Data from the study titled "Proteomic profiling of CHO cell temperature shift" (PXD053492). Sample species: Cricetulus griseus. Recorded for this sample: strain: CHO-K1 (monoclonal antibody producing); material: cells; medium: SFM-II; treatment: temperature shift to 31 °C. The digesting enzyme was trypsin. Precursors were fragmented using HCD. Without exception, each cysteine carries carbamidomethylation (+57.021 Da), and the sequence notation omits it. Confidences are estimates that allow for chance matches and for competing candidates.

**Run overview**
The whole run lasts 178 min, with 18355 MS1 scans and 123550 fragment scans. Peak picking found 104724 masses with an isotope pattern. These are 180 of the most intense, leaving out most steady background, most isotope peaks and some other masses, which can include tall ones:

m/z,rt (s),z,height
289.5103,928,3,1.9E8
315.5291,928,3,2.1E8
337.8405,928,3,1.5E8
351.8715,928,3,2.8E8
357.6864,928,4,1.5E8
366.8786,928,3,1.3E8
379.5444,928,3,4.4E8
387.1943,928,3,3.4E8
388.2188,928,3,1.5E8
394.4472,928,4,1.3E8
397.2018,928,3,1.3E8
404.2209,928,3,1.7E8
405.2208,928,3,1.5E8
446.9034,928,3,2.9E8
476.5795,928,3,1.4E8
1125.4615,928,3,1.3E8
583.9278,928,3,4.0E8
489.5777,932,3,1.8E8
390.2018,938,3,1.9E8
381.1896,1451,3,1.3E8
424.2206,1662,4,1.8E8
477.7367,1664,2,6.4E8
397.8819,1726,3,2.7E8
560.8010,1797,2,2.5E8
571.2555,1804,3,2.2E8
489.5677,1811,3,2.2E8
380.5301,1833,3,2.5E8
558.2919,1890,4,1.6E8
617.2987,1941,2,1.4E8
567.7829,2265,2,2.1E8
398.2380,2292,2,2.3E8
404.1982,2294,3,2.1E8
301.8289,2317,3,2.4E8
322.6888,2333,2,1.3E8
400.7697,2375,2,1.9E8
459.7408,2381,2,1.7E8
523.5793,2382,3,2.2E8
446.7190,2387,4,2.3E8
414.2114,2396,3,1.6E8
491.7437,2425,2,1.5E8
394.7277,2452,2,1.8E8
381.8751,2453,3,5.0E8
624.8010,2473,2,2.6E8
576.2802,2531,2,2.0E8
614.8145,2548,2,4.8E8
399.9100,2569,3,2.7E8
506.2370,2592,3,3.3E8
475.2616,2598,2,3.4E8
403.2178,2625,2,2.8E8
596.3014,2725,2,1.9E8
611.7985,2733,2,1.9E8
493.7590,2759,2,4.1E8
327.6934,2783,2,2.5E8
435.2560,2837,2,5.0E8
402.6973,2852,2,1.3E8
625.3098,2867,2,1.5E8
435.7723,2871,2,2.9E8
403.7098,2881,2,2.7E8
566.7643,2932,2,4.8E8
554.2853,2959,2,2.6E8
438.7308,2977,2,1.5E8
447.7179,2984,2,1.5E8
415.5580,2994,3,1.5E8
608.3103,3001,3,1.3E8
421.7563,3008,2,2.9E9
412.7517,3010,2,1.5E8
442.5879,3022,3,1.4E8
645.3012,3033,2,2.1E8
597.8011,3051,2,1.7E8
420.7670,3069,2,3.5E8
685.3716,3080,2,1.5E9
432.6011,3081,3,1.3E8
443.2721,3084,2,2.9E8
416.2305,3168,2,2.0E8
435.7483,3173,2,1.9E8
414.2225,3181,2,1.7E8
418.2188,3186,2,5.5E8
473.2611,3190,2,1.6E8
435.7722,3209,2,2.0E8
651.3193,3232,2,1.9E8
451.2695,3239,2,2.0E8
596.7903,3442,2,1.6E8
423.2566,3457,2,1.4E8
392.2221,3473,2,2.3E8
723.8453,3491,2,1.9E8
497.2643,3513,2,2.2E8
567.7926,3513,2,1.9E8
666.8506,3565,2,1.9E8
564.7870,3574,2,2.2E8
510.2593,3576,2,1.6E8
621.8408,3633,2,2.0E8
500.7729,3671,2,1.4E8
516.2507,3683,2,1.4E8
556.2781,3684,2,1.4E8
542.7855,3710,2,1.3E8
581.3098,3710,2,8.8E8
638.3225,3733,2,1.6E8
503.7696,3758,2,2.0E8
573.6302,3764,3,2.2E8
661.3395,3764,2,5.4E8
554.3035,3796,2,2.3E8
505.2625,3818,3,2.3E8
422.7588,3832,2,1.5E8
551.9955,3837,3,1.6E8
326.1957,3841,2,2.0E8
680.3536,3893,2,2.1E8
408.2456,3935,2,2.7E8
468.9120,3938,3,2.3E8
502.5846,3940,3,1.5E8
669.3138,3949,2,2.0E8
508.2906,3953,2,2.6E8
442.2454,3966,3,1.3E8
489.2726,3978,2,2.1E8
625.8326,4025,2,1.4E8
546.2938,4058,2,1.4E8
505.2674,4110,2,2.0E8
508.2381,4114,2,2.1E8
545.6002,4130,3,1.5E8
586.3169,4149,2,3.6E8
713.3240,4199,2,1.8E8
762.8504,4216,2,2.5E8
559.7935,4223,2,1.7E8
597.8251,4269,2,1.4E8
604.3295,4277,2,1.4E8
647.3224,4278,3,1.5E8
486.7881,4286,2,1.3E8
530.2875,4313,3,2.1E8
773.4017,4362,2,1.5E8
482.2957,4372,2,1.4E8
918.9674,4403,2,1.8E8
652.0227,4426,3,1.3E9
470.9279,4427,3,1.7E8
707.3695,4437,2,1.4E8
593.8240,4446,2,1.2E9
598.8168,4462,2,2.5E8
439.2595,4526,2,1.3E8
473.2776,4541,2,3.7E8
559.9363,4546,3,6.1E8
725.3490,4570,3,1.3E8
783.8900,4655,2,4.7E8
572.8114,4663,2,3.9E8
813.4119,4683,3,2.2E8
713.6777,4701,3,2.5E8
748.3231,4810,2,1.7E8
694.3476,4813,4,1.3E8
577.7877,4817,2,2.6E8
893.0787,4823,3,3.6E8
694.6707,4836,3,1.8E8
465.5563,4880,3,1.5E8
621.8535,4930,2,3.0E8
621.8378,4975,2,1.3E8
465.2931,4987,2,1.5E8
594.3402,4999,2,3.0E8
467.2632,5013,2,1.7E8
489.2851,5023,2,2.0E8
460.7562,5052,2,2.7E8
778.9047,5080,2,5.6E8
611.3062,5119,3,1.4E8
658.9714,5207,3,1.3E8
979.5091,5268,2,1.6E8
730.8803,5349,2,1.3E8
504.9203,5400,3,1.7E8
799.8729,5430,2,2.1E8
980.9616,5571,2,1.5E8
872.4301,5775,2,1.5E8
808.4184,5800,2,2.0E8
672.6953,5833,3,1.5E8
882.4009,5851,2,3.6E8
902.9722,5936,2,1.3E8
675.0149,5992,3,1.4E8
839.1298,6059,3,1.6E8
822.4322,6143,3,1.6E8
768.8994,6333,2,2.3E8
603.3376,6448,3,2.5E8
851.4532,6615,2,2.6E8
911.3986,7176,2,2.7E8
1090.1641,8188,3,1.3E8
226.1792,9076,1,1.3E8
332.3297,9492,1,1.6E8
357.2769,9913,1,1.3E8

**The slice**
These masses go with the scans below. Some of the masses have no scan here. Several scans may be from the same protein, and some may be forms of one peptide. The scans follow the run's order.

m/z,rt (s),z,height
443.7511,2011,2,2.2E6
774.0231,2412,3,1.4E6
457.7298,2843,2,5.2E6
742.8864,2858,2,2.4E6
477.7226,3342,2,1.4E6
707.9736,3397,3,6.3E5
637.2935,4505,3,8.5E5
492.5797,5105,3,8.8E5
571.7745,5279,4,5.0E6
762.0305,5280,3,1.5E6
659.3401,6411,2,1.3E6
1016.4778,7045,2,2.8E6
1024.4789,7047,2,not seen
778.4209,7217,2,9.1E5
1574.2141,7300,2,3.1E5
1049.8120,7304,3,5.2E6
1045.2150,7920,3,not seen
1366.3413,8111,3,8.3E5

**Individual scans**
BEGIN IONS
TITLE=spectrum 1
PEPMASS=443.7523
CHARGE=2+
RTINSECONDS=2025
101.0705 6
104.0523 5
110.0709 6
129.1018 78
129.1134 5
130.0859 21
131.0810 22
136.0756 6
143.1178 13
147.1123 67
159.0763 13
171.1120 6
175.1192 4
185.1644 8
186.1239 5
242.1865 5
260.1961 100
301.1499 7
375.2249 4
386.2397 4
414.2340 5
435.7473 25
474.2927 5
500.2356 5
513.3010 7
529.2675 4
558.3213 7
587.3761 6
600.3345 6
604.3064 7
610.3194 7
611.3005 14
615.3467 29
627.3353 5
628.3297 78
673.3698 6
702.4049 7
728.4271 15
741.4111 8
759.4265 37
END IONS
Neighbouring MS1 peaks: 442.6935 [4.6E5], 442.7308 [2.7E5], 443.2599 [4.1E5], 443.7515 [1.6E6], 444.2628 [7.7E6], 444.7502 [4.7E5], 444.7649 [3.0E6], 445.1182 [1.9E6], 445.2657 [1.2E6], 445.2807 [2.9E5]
Proposed peptide: no confident match
Several fragments fit a peptide of similar m/z: KGDIVDIK/2 at m/z 444.26, with 147.1123 is y1, 186.1239 is b2, 260.1961 is y2, 301.1499 is b3, 375.2249 is y3, 414.2340 is b4, 474.2927 is y4, 513.3010 is b5, 587.3761 is y5, 628.3297 is b6, 702.4049 is y6, 741.4111 is b7, 759.4265 is y7

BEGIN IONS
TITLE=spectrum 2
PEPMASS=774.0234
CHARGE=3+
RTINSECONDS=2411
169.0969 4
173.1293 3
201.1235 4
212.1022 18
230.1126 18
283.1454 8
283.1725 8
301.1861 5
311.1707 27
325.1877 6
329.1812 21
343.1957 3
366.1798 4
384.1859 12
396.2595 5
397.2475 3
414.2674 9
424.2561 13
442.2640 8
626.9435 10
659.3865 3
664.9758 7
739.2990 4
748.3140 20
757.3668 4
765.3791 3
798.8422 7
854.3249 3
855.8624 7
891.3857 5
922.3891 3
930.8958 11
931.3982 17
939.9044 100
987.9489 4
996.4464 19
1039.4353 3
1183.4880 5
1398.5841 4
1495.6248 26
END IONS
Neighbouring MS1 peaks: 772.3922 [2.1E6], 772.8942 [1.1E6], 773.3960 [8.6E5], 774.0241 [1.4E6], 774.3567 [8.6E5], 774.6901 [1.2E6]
Proposed peptide: GATVLPANTPGSAGSGKDQCCSGK
Confidence in the match: very strong, 99%
What each peak is: 739.2990 is y6, 854.3249 is y7 +D, 1039.4353 is y9 +GK, 1183.4880 is y11 +GS, 1398.5841 is y14 +GSA, 1495.6248 is y15 +P, 748.3140 is y15²⁺, 798.8422 is y16²⁺ +T, 855.8624 is y17²⁺ +N, 891.3857 is y18²⁺ +A, 939.9044 is y19²⁺ +P, 996.4464 is y20²⁺ +L, 230.1126 is b3 +GAT, 329.1812 is b4 +V, 442.2640 is b5 +L, 930.8958 is y19-H2O²⁺, 931.3982 is y19-NH3²⁺, 987.9489 is y20-NH3²⁺, 212.1022 is b3-H2O, 311.1707 is b4-H2O, 424.2561 is b5-H2O, 301.1861 is a4, 169.0969 is internal PA, 173.1293 is internal TV-CO, 201.1235 is internal TV, 384.1859 is internal PANT

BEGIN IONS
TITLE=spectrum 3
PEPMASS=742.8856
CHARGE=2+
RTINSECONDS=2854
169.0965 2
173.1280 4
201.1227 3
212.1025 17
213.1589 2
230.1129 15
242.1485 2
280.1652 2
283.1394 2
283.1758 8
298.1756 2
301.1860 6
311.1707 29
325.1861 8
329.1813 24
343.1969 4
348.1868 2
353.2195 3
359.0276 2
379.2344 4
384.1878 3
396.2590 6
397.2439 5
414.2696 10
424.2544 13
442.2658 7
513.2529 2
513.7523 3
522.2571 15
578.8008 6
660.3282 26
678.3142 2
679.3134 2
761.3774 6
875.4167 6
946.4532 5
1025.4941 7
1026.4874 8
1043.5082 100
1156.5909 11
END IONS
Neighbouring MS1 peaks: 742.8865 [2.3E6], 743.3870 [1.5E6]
Against scan 2, this peptide measures about 835.29 Da lighter. Recurring here: scan 2's b3, b4 and b5. Shifted by that mass, divided by the ion's charge: scan 2's y11 to 348.1868 (y4 here), y15 to 660.3282 (y8 here), y19²⁺ to 522.2571 (y12²⁺ here), y20²⁺ to 578.8008 (y13²⁺ here).
Proposed peptide: GATVLPANTPGSAGSGK
Confidence in the match: very strong, 99%
What each peak is: 348.1868 is y4, 660.3282 is y8, 761.3774 is y9 +T, 875.4167 is y10 +N, 946.4532 is y11 +A, 1043.5082 is y12 +P, 522.2571 is y12²⁺, 1156.5909 is y13 +L, 578.8008 is y13²⁺, 230.1129 is b3 +GAT, 329.1813 is b4 +V, 442.2658 is b5 +L, 1025.4941 is y12-H2O, 1026.4874 is y12-NH3, 513.2529 is y12-H2O²⁺, 212.1025 is b3-H2O, 311.1707 is b4-H2O, 424.2544 is b5-H2O, 301.1860 is a4, 414.2696 is a5, 169.0965 is internal PA, 173.1280 is internal TV-CO, 201.1227 is internal TV, 213.1589 is internal VL, 283.1394 is internal PAN, 384.1878 is internal PANT, 513.7523 is y12-H2O²⁺+i

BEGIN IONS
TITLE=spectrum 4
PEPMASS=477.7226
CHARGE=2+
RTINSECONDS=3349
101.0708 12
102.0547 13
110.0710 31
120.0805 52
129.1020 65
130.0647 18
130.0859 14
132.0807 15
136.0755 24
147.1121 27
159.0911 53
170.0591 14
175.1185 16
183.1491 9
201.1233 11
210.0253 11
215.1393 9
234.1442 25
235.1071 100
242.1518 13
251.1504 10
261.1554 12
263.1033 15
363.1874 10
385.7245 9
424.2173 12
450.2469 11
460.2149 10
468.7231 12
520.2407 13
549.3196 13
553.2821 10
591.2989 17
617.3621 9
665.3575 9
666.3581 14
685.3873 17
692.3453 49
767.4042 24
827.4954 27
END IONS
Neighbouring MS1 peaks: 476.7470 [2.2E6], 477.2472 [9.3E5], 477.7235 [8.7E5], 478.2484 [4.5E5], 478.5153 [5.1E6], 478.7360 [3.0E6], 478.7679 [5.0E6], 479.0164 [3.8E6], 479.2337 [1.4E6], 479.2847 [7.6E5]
Proposed peptide: DFTDIESK
Confidence in the match: very strong, 98%
What each peak is: 147.1121 is y1 +K, 234.1442 is y2 +S, 363.1874 is y3 +E, 591.2989 is y5 +DI, 692.3453 is y6 +T, 263.1033 is b2 +DF, 129.1020 is y1-H2O, 130.0859 is y1-NH3, 235.1071 is a2, 468.7231 is precursor-H2O²⁺, 102.0547 is immonium E, 120.0805 is immonium F

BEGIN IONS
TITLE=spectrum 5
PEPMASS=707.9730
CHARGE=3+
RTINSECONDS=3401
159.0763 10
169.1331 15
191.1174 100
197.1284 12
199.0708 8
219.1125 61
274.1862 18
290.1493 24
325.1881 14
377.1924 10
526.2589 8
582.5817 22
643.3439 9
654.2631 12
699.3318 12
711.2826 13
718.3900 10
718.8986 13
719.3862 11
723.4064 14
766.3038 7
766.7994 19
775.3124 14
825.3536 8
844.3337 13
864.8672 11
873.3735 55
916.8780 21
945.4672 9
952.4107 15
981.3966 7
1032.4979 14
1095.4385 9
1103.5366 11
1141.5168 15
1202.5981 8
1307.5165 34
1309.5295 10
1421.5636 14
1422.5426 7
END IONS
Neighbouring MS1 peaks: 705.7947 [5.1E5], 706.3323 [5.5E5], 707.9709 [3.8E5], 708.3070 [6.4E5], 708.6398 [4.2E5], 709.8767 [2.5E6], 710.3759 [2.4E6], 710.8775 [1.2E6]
Proposed peptide: AFASPVQNPDNHCFCTEK
Confidence in the match: very strong, 99%
What each peak is: 844.3337 is y6, 981.3966 is y7 +H, 1095.4385 is y8 +N, 1307.5165 is y10 +PD, 654.2631 is y10²⁺, 1421.5636 is y11 +N, 711.2826 is y11²⁺, 775.3124 is y12²⁺ +Q, 916.8780 is y15²⁺ +SPV, 952.4107 is y16²⁺ +A, 219.1125 is b2 +AF, 290.1493 is b3 +A, 1141.5168 is b11, 873.3735 is b15²⁺, 766.3038 is y12-H2O²⁺, 766.7994 is y12-NH3²⁺, 864.8672 is y14-NH3²⁺, 191.1174 is a2, 159.0763 is internal AS, 169.1331 is internal PV-CO, 197.1284 is internal PV, 325.1881 is internal PVQ

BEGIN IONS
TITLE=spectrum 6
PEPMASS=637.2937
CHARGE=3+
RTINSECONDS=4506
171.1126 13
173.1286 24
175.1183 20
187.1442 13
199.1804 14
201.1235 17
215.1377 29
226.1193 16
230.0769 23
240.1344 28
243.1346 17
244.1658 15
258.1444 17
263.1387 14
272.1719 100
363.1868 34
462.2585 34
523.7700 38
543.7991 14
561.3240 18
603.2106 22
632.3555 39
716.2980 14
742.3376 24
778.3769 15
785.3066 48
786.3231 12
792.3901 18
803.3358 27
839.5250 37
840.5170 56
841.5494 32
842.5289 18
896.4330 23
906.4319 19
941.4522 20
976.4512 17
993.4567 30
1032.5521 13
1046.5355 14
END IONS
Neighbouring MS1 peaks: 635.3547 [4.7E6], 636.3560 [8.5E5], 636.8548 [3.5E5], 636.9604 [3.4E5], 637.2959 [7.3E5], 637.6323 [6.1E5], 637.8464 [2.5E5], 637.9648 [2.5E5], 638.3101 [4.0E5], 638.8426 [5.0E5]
Proposed peptide: CPTDELSLSNCAVVSEK picked at isotope +1
Confidence in the match: strong, 90%
What each peak is: 363.1868 is y3 +SEK, 462.2585 is y4 +V, 561.3240 is y5 +V, 632.3555 is y6 +A, 792.3901 is y7 +C, 906.4319 is y8 +N, 993.4567 is y9 +S, 603.2106 is b5, 716.2980 is b6 +L, 803.3358 is b7 +S, 258.1444 is y2-H2O, 976.4512 is y9-NH3, 785.3066 is b7-H2O

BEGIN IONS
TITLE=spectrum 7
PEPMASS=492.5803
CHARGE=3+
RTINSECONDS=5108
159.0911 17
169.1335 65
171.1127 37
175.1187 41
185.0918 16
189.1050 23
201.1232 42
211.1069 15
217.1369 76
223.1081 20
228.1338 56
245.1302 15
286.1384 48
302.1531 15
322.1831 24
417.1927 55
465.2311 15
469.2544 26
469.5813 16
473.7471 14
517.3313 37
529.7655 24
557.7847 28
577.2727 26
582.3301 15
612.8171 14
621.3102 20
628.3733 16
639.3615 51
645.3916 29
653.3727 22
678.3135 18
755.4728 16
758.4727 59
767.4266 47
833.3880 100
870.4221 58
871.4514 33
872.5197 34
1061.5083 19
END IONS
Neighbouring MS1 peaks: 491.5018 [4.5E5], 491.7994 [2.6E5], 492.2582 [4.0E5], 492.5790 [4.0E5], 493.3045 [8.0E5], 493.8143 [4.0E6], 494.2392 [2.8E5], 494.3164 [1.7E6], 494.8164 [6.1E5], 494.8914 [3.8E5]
Proposed peptide: IMGLDLPDGGHLTH
Confidence in the match: strong, 90%
What each peak is: 621.3102 is y6, 833.3880 is y8 +PD, 417.1927 is y8²⁺, 473.7471 is y9²⁺ +L, 1061.5083 is y10 +D, 245.1302 is b2 +IM, 302.1531 is b3 +G, 217.1369 is a2, 286.1384 is internal GLD, 577.2727 is internal PDGGHL

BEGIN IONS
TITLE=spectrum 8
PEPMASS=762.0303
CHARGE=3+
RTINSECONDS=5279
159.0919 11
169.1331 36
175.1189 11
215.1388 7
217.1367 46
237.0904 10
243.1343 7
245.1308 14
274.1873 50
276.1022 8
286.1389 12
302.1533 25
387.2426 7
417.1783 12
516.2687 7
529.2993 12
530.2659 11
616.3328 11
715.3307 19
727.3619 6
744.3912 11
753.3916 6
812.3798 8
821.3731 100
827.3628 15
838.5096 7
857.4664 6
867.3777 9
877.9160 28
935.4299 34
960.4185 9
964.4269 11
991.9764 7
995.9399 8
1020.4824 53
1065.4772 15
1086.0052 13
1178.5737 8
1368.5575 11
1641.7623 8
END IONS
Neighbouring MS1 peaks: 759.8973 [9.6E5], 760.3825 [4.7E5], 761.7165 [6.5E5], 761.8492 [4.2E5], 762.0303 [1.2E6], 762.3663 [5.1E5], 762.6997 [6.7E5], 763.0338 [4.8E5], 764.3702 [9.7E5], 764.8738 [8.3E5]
Against scan 7, the neutral mass is about 808.35 Da heavier. The peaks in common include that scan's b2 and b3. Shifted by that mass, divided by the ion's charge: that scan's y8 to 1641.7623 (y15 here), y8²⁺ to 821.3731 (y15²⁺ here), y9²⁺ to 877.9160 (y16²⁺ here).
Proposed peptide: IMGLDLPDGGHLTHGYMSDVR
Confidence in the match: very strong, 99%
What each peak is: 175.1189 is y1 +R, 274.1873 is y2 +V, 827.3628 is y7, 964.4269 is y8 +H, 1065.4772 is y9 +T, 1178.5737 is y10 +L, 715.3307 is y13²⁺ +GGH, 1641.7623 is y15 +PD, 821.3731 is y15²⁺, 877.9160 is y16²⁺ +L, 935.4299 is y17²⁺ +D, 991.9764 is y18²⁺ +L, 1020.4824 is y19²⁺ +G, 1086.0052 is y20²⁺ +M, 245.1308 is b2 +IM, 302.1533 is b3 +G, 530.2659 is b5 +LD, 812.3798 is y15-H2O²⁺, 217.1367 is a2, 215.1388 is internal LT, 286.1389 is internal GLD, 417.1783 is internal MGLD
Probably mixed in: ELSQEVAEPEEALIQSPPTSK/3 at m/z 761.39, with 243.1343 is b2, 529.2993 is y5, 616.3328 is y6, 744.3912 is y7, 857.4664 is y8

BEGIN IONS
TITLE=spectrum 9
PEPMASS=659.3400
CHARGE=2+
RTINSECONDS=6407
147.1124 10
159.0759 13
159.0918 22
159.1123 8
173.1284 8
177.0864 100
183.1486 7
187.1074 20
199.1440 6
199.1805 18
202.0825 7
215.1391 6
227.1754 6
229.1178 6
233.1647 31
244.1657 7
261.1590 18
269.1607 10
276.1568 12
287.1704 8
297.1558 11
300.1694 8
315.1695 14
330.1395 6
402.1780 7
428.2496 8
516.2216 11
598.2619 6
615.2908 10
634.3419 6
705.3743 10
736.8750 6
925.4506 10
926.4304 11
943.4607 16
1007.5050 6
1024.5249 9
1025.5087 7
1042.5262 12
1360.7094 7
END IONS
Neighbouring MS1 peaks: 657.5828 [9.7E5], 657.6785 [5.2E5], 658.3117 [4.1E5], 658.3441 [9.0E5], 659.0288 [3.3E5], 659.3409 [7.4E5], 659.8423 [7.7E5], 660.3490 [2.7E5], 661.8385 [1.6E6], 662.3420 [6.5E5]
Proposed peptide: no reliable match

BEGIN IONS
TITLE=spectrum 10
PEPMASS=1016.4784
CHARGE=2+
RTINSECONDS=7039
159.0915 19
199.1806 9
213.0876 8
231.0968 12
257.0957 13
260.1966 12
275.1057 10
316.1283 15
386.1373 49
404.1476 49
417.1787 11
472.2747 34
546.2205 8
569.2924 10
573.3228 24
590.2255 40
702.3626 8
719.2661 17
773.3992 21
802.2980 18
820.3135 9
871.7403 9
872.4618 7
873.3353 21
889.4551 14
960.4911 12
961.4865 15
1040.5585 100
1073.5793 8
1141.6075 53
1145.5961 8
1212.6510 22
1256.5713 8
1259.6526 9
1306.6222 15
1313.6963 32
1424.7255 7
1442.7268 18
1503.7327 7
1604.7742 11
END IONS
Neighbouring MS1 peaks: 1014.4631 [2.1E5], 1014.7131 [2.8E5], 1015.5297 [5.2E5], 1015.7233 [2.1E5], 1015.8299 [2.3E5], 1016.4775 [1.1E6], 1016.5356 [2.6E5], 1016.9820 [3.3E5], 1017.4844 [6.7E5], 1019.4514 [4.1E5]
Proposed peptide: (ac)-MTEWETATPAVAETPDIK
Confidence in the match: very strong, 99%
What each peak is: 260.1966 is y2 +IK, 472.2747 is y4 +PD, 573.3228 is y5 +T, 702.3626 is y6 +E, 773.3992 is y7 +A, 872.4618 is y8 +V, 1040.5585 is y10 +PA, 1141.6075 is y11 +T, 1212.6510 is y12 +A, 1313.6963 is y13 +T, 1442.7268 is y14 +E, 275.1057 is b2 +(ac)-MT, 404.1476 is b3 +E, 590.2255 is b4 +W, 719.2661 is b5 +E, 820.3135 is b6 +T, 1424.7255 is y14-H2O, 257.0957 is b2-H2O, 386.1373 is b3-H2O, 802.2980 is b6-H2O, 873.3353 is b7-H2O, 213.0876 is internal PD, 231.0968 is internal TE, 316.1283 is internal EW, 417.1787 is internal TEW, 546.2205 is internal TEWE, 569.2924 is internal PAVAET, 159.0915 is immonium W

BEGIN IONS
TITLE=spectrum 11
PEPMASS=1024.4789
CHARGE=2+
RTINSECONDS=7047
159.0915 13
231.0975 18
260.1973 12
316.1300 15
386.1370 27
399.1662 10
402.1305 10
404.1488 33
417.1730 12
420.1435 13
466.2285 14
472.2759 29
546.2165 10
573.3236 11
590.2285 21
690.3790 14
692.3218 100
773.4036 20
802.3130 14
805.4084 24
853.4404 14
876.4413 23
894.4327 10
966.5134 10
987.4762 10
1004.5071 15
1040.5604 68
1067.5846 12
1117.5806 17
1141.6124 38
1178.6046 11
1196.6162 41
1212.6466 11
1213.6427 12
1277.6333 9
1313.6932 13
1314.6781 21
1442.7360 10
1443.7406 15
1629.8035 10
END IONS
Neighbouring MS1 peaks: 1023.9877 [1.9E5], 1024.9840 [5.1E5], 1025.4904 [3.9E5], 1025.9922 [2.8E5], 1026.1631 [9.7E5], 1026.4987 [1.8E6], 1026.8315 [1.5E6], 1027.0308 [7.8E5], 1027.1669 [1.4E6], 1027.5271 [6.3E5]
Relative to scan 10, the neutral mass is about 16.00 Da heavier. Shared peaks include scan 10's y4, y5, y7, y10, y11, y12, y13 and y14. Moved by the same mass: scan 10's b3 to 420.1435.
Proposed peptide: (ac)-M(ox)TEWETATPAVAETPDIK
Confidence in the match: very strong, 98%
What each peak is: 260.1973 is y2 +IK, 472.2759 is y4 +PD, 573.3236 is y5 +T, 773.4036 is y7 +AE, 1040.5604 is y10 +PAV, 1141.6124 is y11 +T, 1212.6466 is y12 +A, 1313.6932 is y13 +T, 1442.7360 is y14 +E, 420.1435 is b3 +(ac)-M(ox)TE, 402.1305 is b3-H2O, 546.2165 is internal TEWE, 159.0915 is immonium W, 1213.6427 is y12+i, 1443.7406 is y14+i

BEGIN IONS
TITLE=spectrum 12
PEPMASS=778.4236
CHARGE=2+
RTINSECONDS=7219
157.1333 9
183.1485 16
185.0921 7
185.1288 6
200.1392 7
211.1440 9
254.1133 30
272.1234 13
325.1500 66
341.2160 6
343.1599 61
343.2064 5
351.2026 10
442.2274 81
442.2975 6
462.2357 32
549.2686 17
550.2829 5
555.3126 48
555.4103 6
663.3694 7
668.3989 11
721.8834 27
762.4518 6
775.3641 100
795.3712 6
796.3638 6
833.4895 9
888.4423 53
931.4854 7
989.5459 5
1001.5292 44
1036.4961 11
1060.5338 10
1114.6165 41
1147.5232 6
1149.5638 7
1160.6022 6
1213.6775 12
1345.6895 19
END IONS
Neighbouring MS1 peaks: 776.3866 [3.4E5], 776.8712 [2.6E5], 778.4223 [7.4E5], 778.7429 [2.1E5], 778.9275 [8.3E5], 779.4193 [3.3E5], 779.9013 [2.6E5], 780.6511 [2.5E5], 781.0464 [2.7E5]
Proposed peptide: (ac)-AASAVLILPESPSMK
Confidence in the match: very strong, 99%
What each peak is: 462.2357 is y4, 549.2686 is y5 +S, 775.3641 is y7 +PE, 888.4423 is y8 +L, 1001.5292 is y9 +I, 1114.6165 is y10 +L, 1213.6775 is y11 +V, 185.0921 is b2 +(ac)-AA, 272.1234 is b3 +S, 343.1599 is b4 +A, 442.2274 is b5 +V, 555.3126 is b6 +L, 668.3989 is b7 +I, 254.1133 is b3-H2O, 325.1500 is b4-H2O, 183.1485 is internal LP-CO, 211.1440 is internal LP

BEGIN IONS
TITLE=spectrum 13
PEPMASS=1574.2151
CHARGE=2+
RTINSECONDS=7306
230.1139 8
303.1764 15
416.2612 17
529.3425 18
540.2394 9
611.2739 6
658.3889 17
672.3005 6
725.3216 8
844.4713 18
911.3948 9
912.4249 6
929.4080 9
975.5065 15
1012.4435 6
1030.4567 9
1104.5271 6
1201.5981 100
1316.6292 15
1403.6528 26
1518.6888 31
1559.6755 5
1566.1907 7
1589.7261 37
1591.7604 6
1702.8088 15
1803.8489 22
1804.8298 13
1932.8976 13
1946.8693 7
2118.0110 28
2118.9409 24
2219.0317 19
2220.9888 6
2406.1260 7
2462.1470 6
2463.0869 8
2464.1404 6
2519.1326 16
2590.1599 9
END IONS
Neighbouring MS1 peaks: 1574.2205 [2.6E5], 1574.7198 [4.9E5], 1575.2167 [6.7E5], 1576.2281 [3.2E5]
Proposed peptide: TQAGEAAGGWTGQETLADSDPEMWELLQR
Confidence in the match: very strong, 99%
What each peak is: 303.1764 is y2 +QR, 416.2612 is y3 +L, 529.3425 is y4 +L, 658.3889 is y5 +E, 844.4713 is y6 +W, 975.5065 is y7 +M, 1201.5981 is y9 +PE, 1316.6292 is y10 +D, 1403.6528 is y11 +S, 1518.6888 is y12 +D, 1589.7261 is y13 +A, 1702.8088 is y14 +L, 1803.8489 is y15 +T, 1932.8976 is y16 +E, 2118.0110 is y18 +GQ, 2219.0317 is y19 +T, 2462.1470 is y21 +GW, 2519.1326 is y22 +G, 2590.1599 is y23 +A, 230.1139 is b2 +TQ, 929.4080 is b10, 1030.4567 is b11 +T, 540.2394 is b6-H2O, 611.2739 is b7-H2O, 725.3216 is b9-H2O, 911.3948 is b10-H2O, 1012.4435 is b11-H2O

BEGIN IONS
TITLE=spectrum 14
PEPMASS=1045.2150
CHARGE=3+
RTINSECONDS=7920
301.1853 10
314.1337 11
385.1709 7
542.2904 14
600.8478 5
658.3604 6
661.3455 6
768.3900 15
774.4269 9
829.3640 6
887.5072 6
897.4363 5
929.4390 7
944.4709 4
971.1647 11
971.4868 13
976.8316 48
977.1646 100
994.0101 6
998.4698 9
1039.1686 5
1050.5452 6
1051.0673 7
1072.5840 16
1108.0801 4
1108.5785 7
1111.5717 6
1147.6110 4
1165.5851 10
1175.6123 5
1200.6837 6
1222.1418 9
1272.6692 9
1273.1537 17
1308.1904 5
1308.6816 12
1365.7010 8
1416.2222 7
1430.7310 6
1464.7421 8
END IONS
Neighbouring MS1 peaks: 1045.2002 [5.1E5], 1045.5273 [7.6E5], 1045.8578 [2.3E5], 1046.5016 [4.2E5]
Proposed peptide: EVLNTPLLTVQEGAVEDLVLTEPEPGSPGK picked at isotope +2
Confidence in the match: weak, 55%
What each peak is: 301.1853 is y3 +PGK, 542.2904 is y6 +PGS, 768.3900 is y8 +PE, 897.4363 is y9 +E, 998.4698 is y10 +T, 1111.5717 is y11 +L

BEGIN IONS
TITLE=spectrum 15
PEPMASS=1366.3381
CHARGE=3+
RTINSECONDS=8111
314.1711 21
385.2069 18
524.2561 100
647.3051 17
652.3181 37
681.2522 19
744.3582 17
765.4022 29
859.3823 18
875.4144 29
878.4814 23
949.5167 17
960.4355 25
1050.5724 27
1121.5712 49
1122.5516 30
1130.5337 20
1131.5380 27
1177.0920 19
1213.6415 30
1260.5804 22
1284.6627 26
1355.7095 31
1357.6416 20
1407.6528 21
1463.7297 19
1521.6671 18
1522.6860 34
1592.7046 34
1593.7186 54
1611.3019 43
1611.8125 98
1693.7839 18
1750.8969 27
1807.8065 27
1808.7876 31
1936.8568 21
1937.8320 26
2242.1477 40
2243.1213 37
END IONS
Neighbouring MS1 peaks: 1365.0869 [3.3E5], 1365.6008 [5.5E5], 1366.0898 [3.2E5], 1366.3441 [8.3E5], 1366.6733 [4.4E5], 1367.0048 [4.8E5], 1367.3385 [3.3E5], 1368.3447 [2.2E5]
Proposed peptide: ALEAFDLDPAQWGVN(deam)VQPYSGSPANLAAYTALLQPHDR
Confidence in the match: weak, 50%
Lower-ranked matches: ALEAFDLDPAQWGVNVQ(deam)PYSGSPANLAAYTALLQPHDR (very weak, 25%); ALEAFDLDPAQWGVNVQPYSGSPANLAAYTALLQPHDR picked at isotope +1 (very weak, 10%)
What each peak is (top candidate): 524.2561 is y4, 652.3181 is y5 +Q, 765.4022 is y6 +L, 878.4814 is y7 +L, 949.5167 is y8 +A, 1050.5724 is y9 +T, 1213.6415 is y10 +Y, 1284.6627 is y11 +A, 1355.7095 is y12 +A, 1750.8969 is y16, 2242.1477 is y21, 1121.5712 is y21²⁺, 1463.7297 is y27²⁺, 1611.8125 is y30²⁺ +PAQ, 314.1711 is b3 +ALE, 385.2069 is b4 +A, 647.3051 is b6 +FD, 875.4144 is b8 +LD, 1357.6416 is b12, 1177.0920 is y22-NH3²⁺

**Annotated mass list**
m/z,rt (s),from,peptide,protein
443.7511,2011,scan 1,unknown,-
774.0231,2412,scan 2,GATVLPANTPGSAGSGKDQCCSGK,Oxysterol-binding protein (A0A8C2QMY1)
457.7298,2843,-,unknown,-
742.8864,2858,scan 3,GATVLPANTPGSAGSGK,Oxysterol-binding protein (A0A8C2QMY1)
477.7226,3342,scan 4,DFTDIESK,Lipoprotein lipase (A0A061IKA1)
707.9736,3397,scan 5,AFASPVQNPDNHCFCTEK,Cd36
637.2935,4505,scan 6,CPTDELSLSNCAVVSEK picked at isotope +1,NSF
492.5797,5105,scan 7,IMGLDLPDGGHLTH,Shmt2
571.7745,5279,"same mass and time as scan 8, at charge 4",IMGLDLPDGGHLTHGYMSDVR,Shmt2
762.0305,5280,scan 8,IMGLDLPDGGHLTHGYMSDVR,Shmt2
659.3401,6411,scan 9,unknown,-
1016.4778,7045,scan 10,(ac)-MTEWETATPAVAETPDIK,Rps5
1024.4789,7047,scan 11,(ac)-M(ox)TEWETATPAVAETPDIK,Rps5
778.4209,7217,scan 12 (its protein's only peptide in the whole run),(ac)-AASAVLILPESPSMK,Commd10 (rests on one peptide)
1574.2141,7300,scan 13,TQAGEAAGGWTGQETLADSDPEMWELLQR,Shmt2
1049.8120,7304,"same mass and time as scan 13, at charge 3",TQAGEAAGGWTGQETLADSDPEMWELLQR,Shmt2
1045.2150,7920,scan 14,EVLNTPLLTVQEGAVEDLVLTEPEPGSPGK picked at isotope +2 (uncertain),"Mto1, if the peptide is right"
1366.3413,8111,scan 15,ALEAFDLDPAQWGVN(deam)VQPYSGSPANLAAYTALLQPHDR (modification uncertain),Shmt2

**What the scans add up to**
- Scans 2 and 3: 2 peptides of Oxysterol-binding protein (A0A8C2QMY1). These scans cover residues 322-345 of its 805 residues.
- Scans 7, 8, 13 and 15: 4 peptides of Serine hydroxymethyltransferase (Shmt2, G3HW36). These scans cover residues 34-62 and 123-181 of its 504 residues.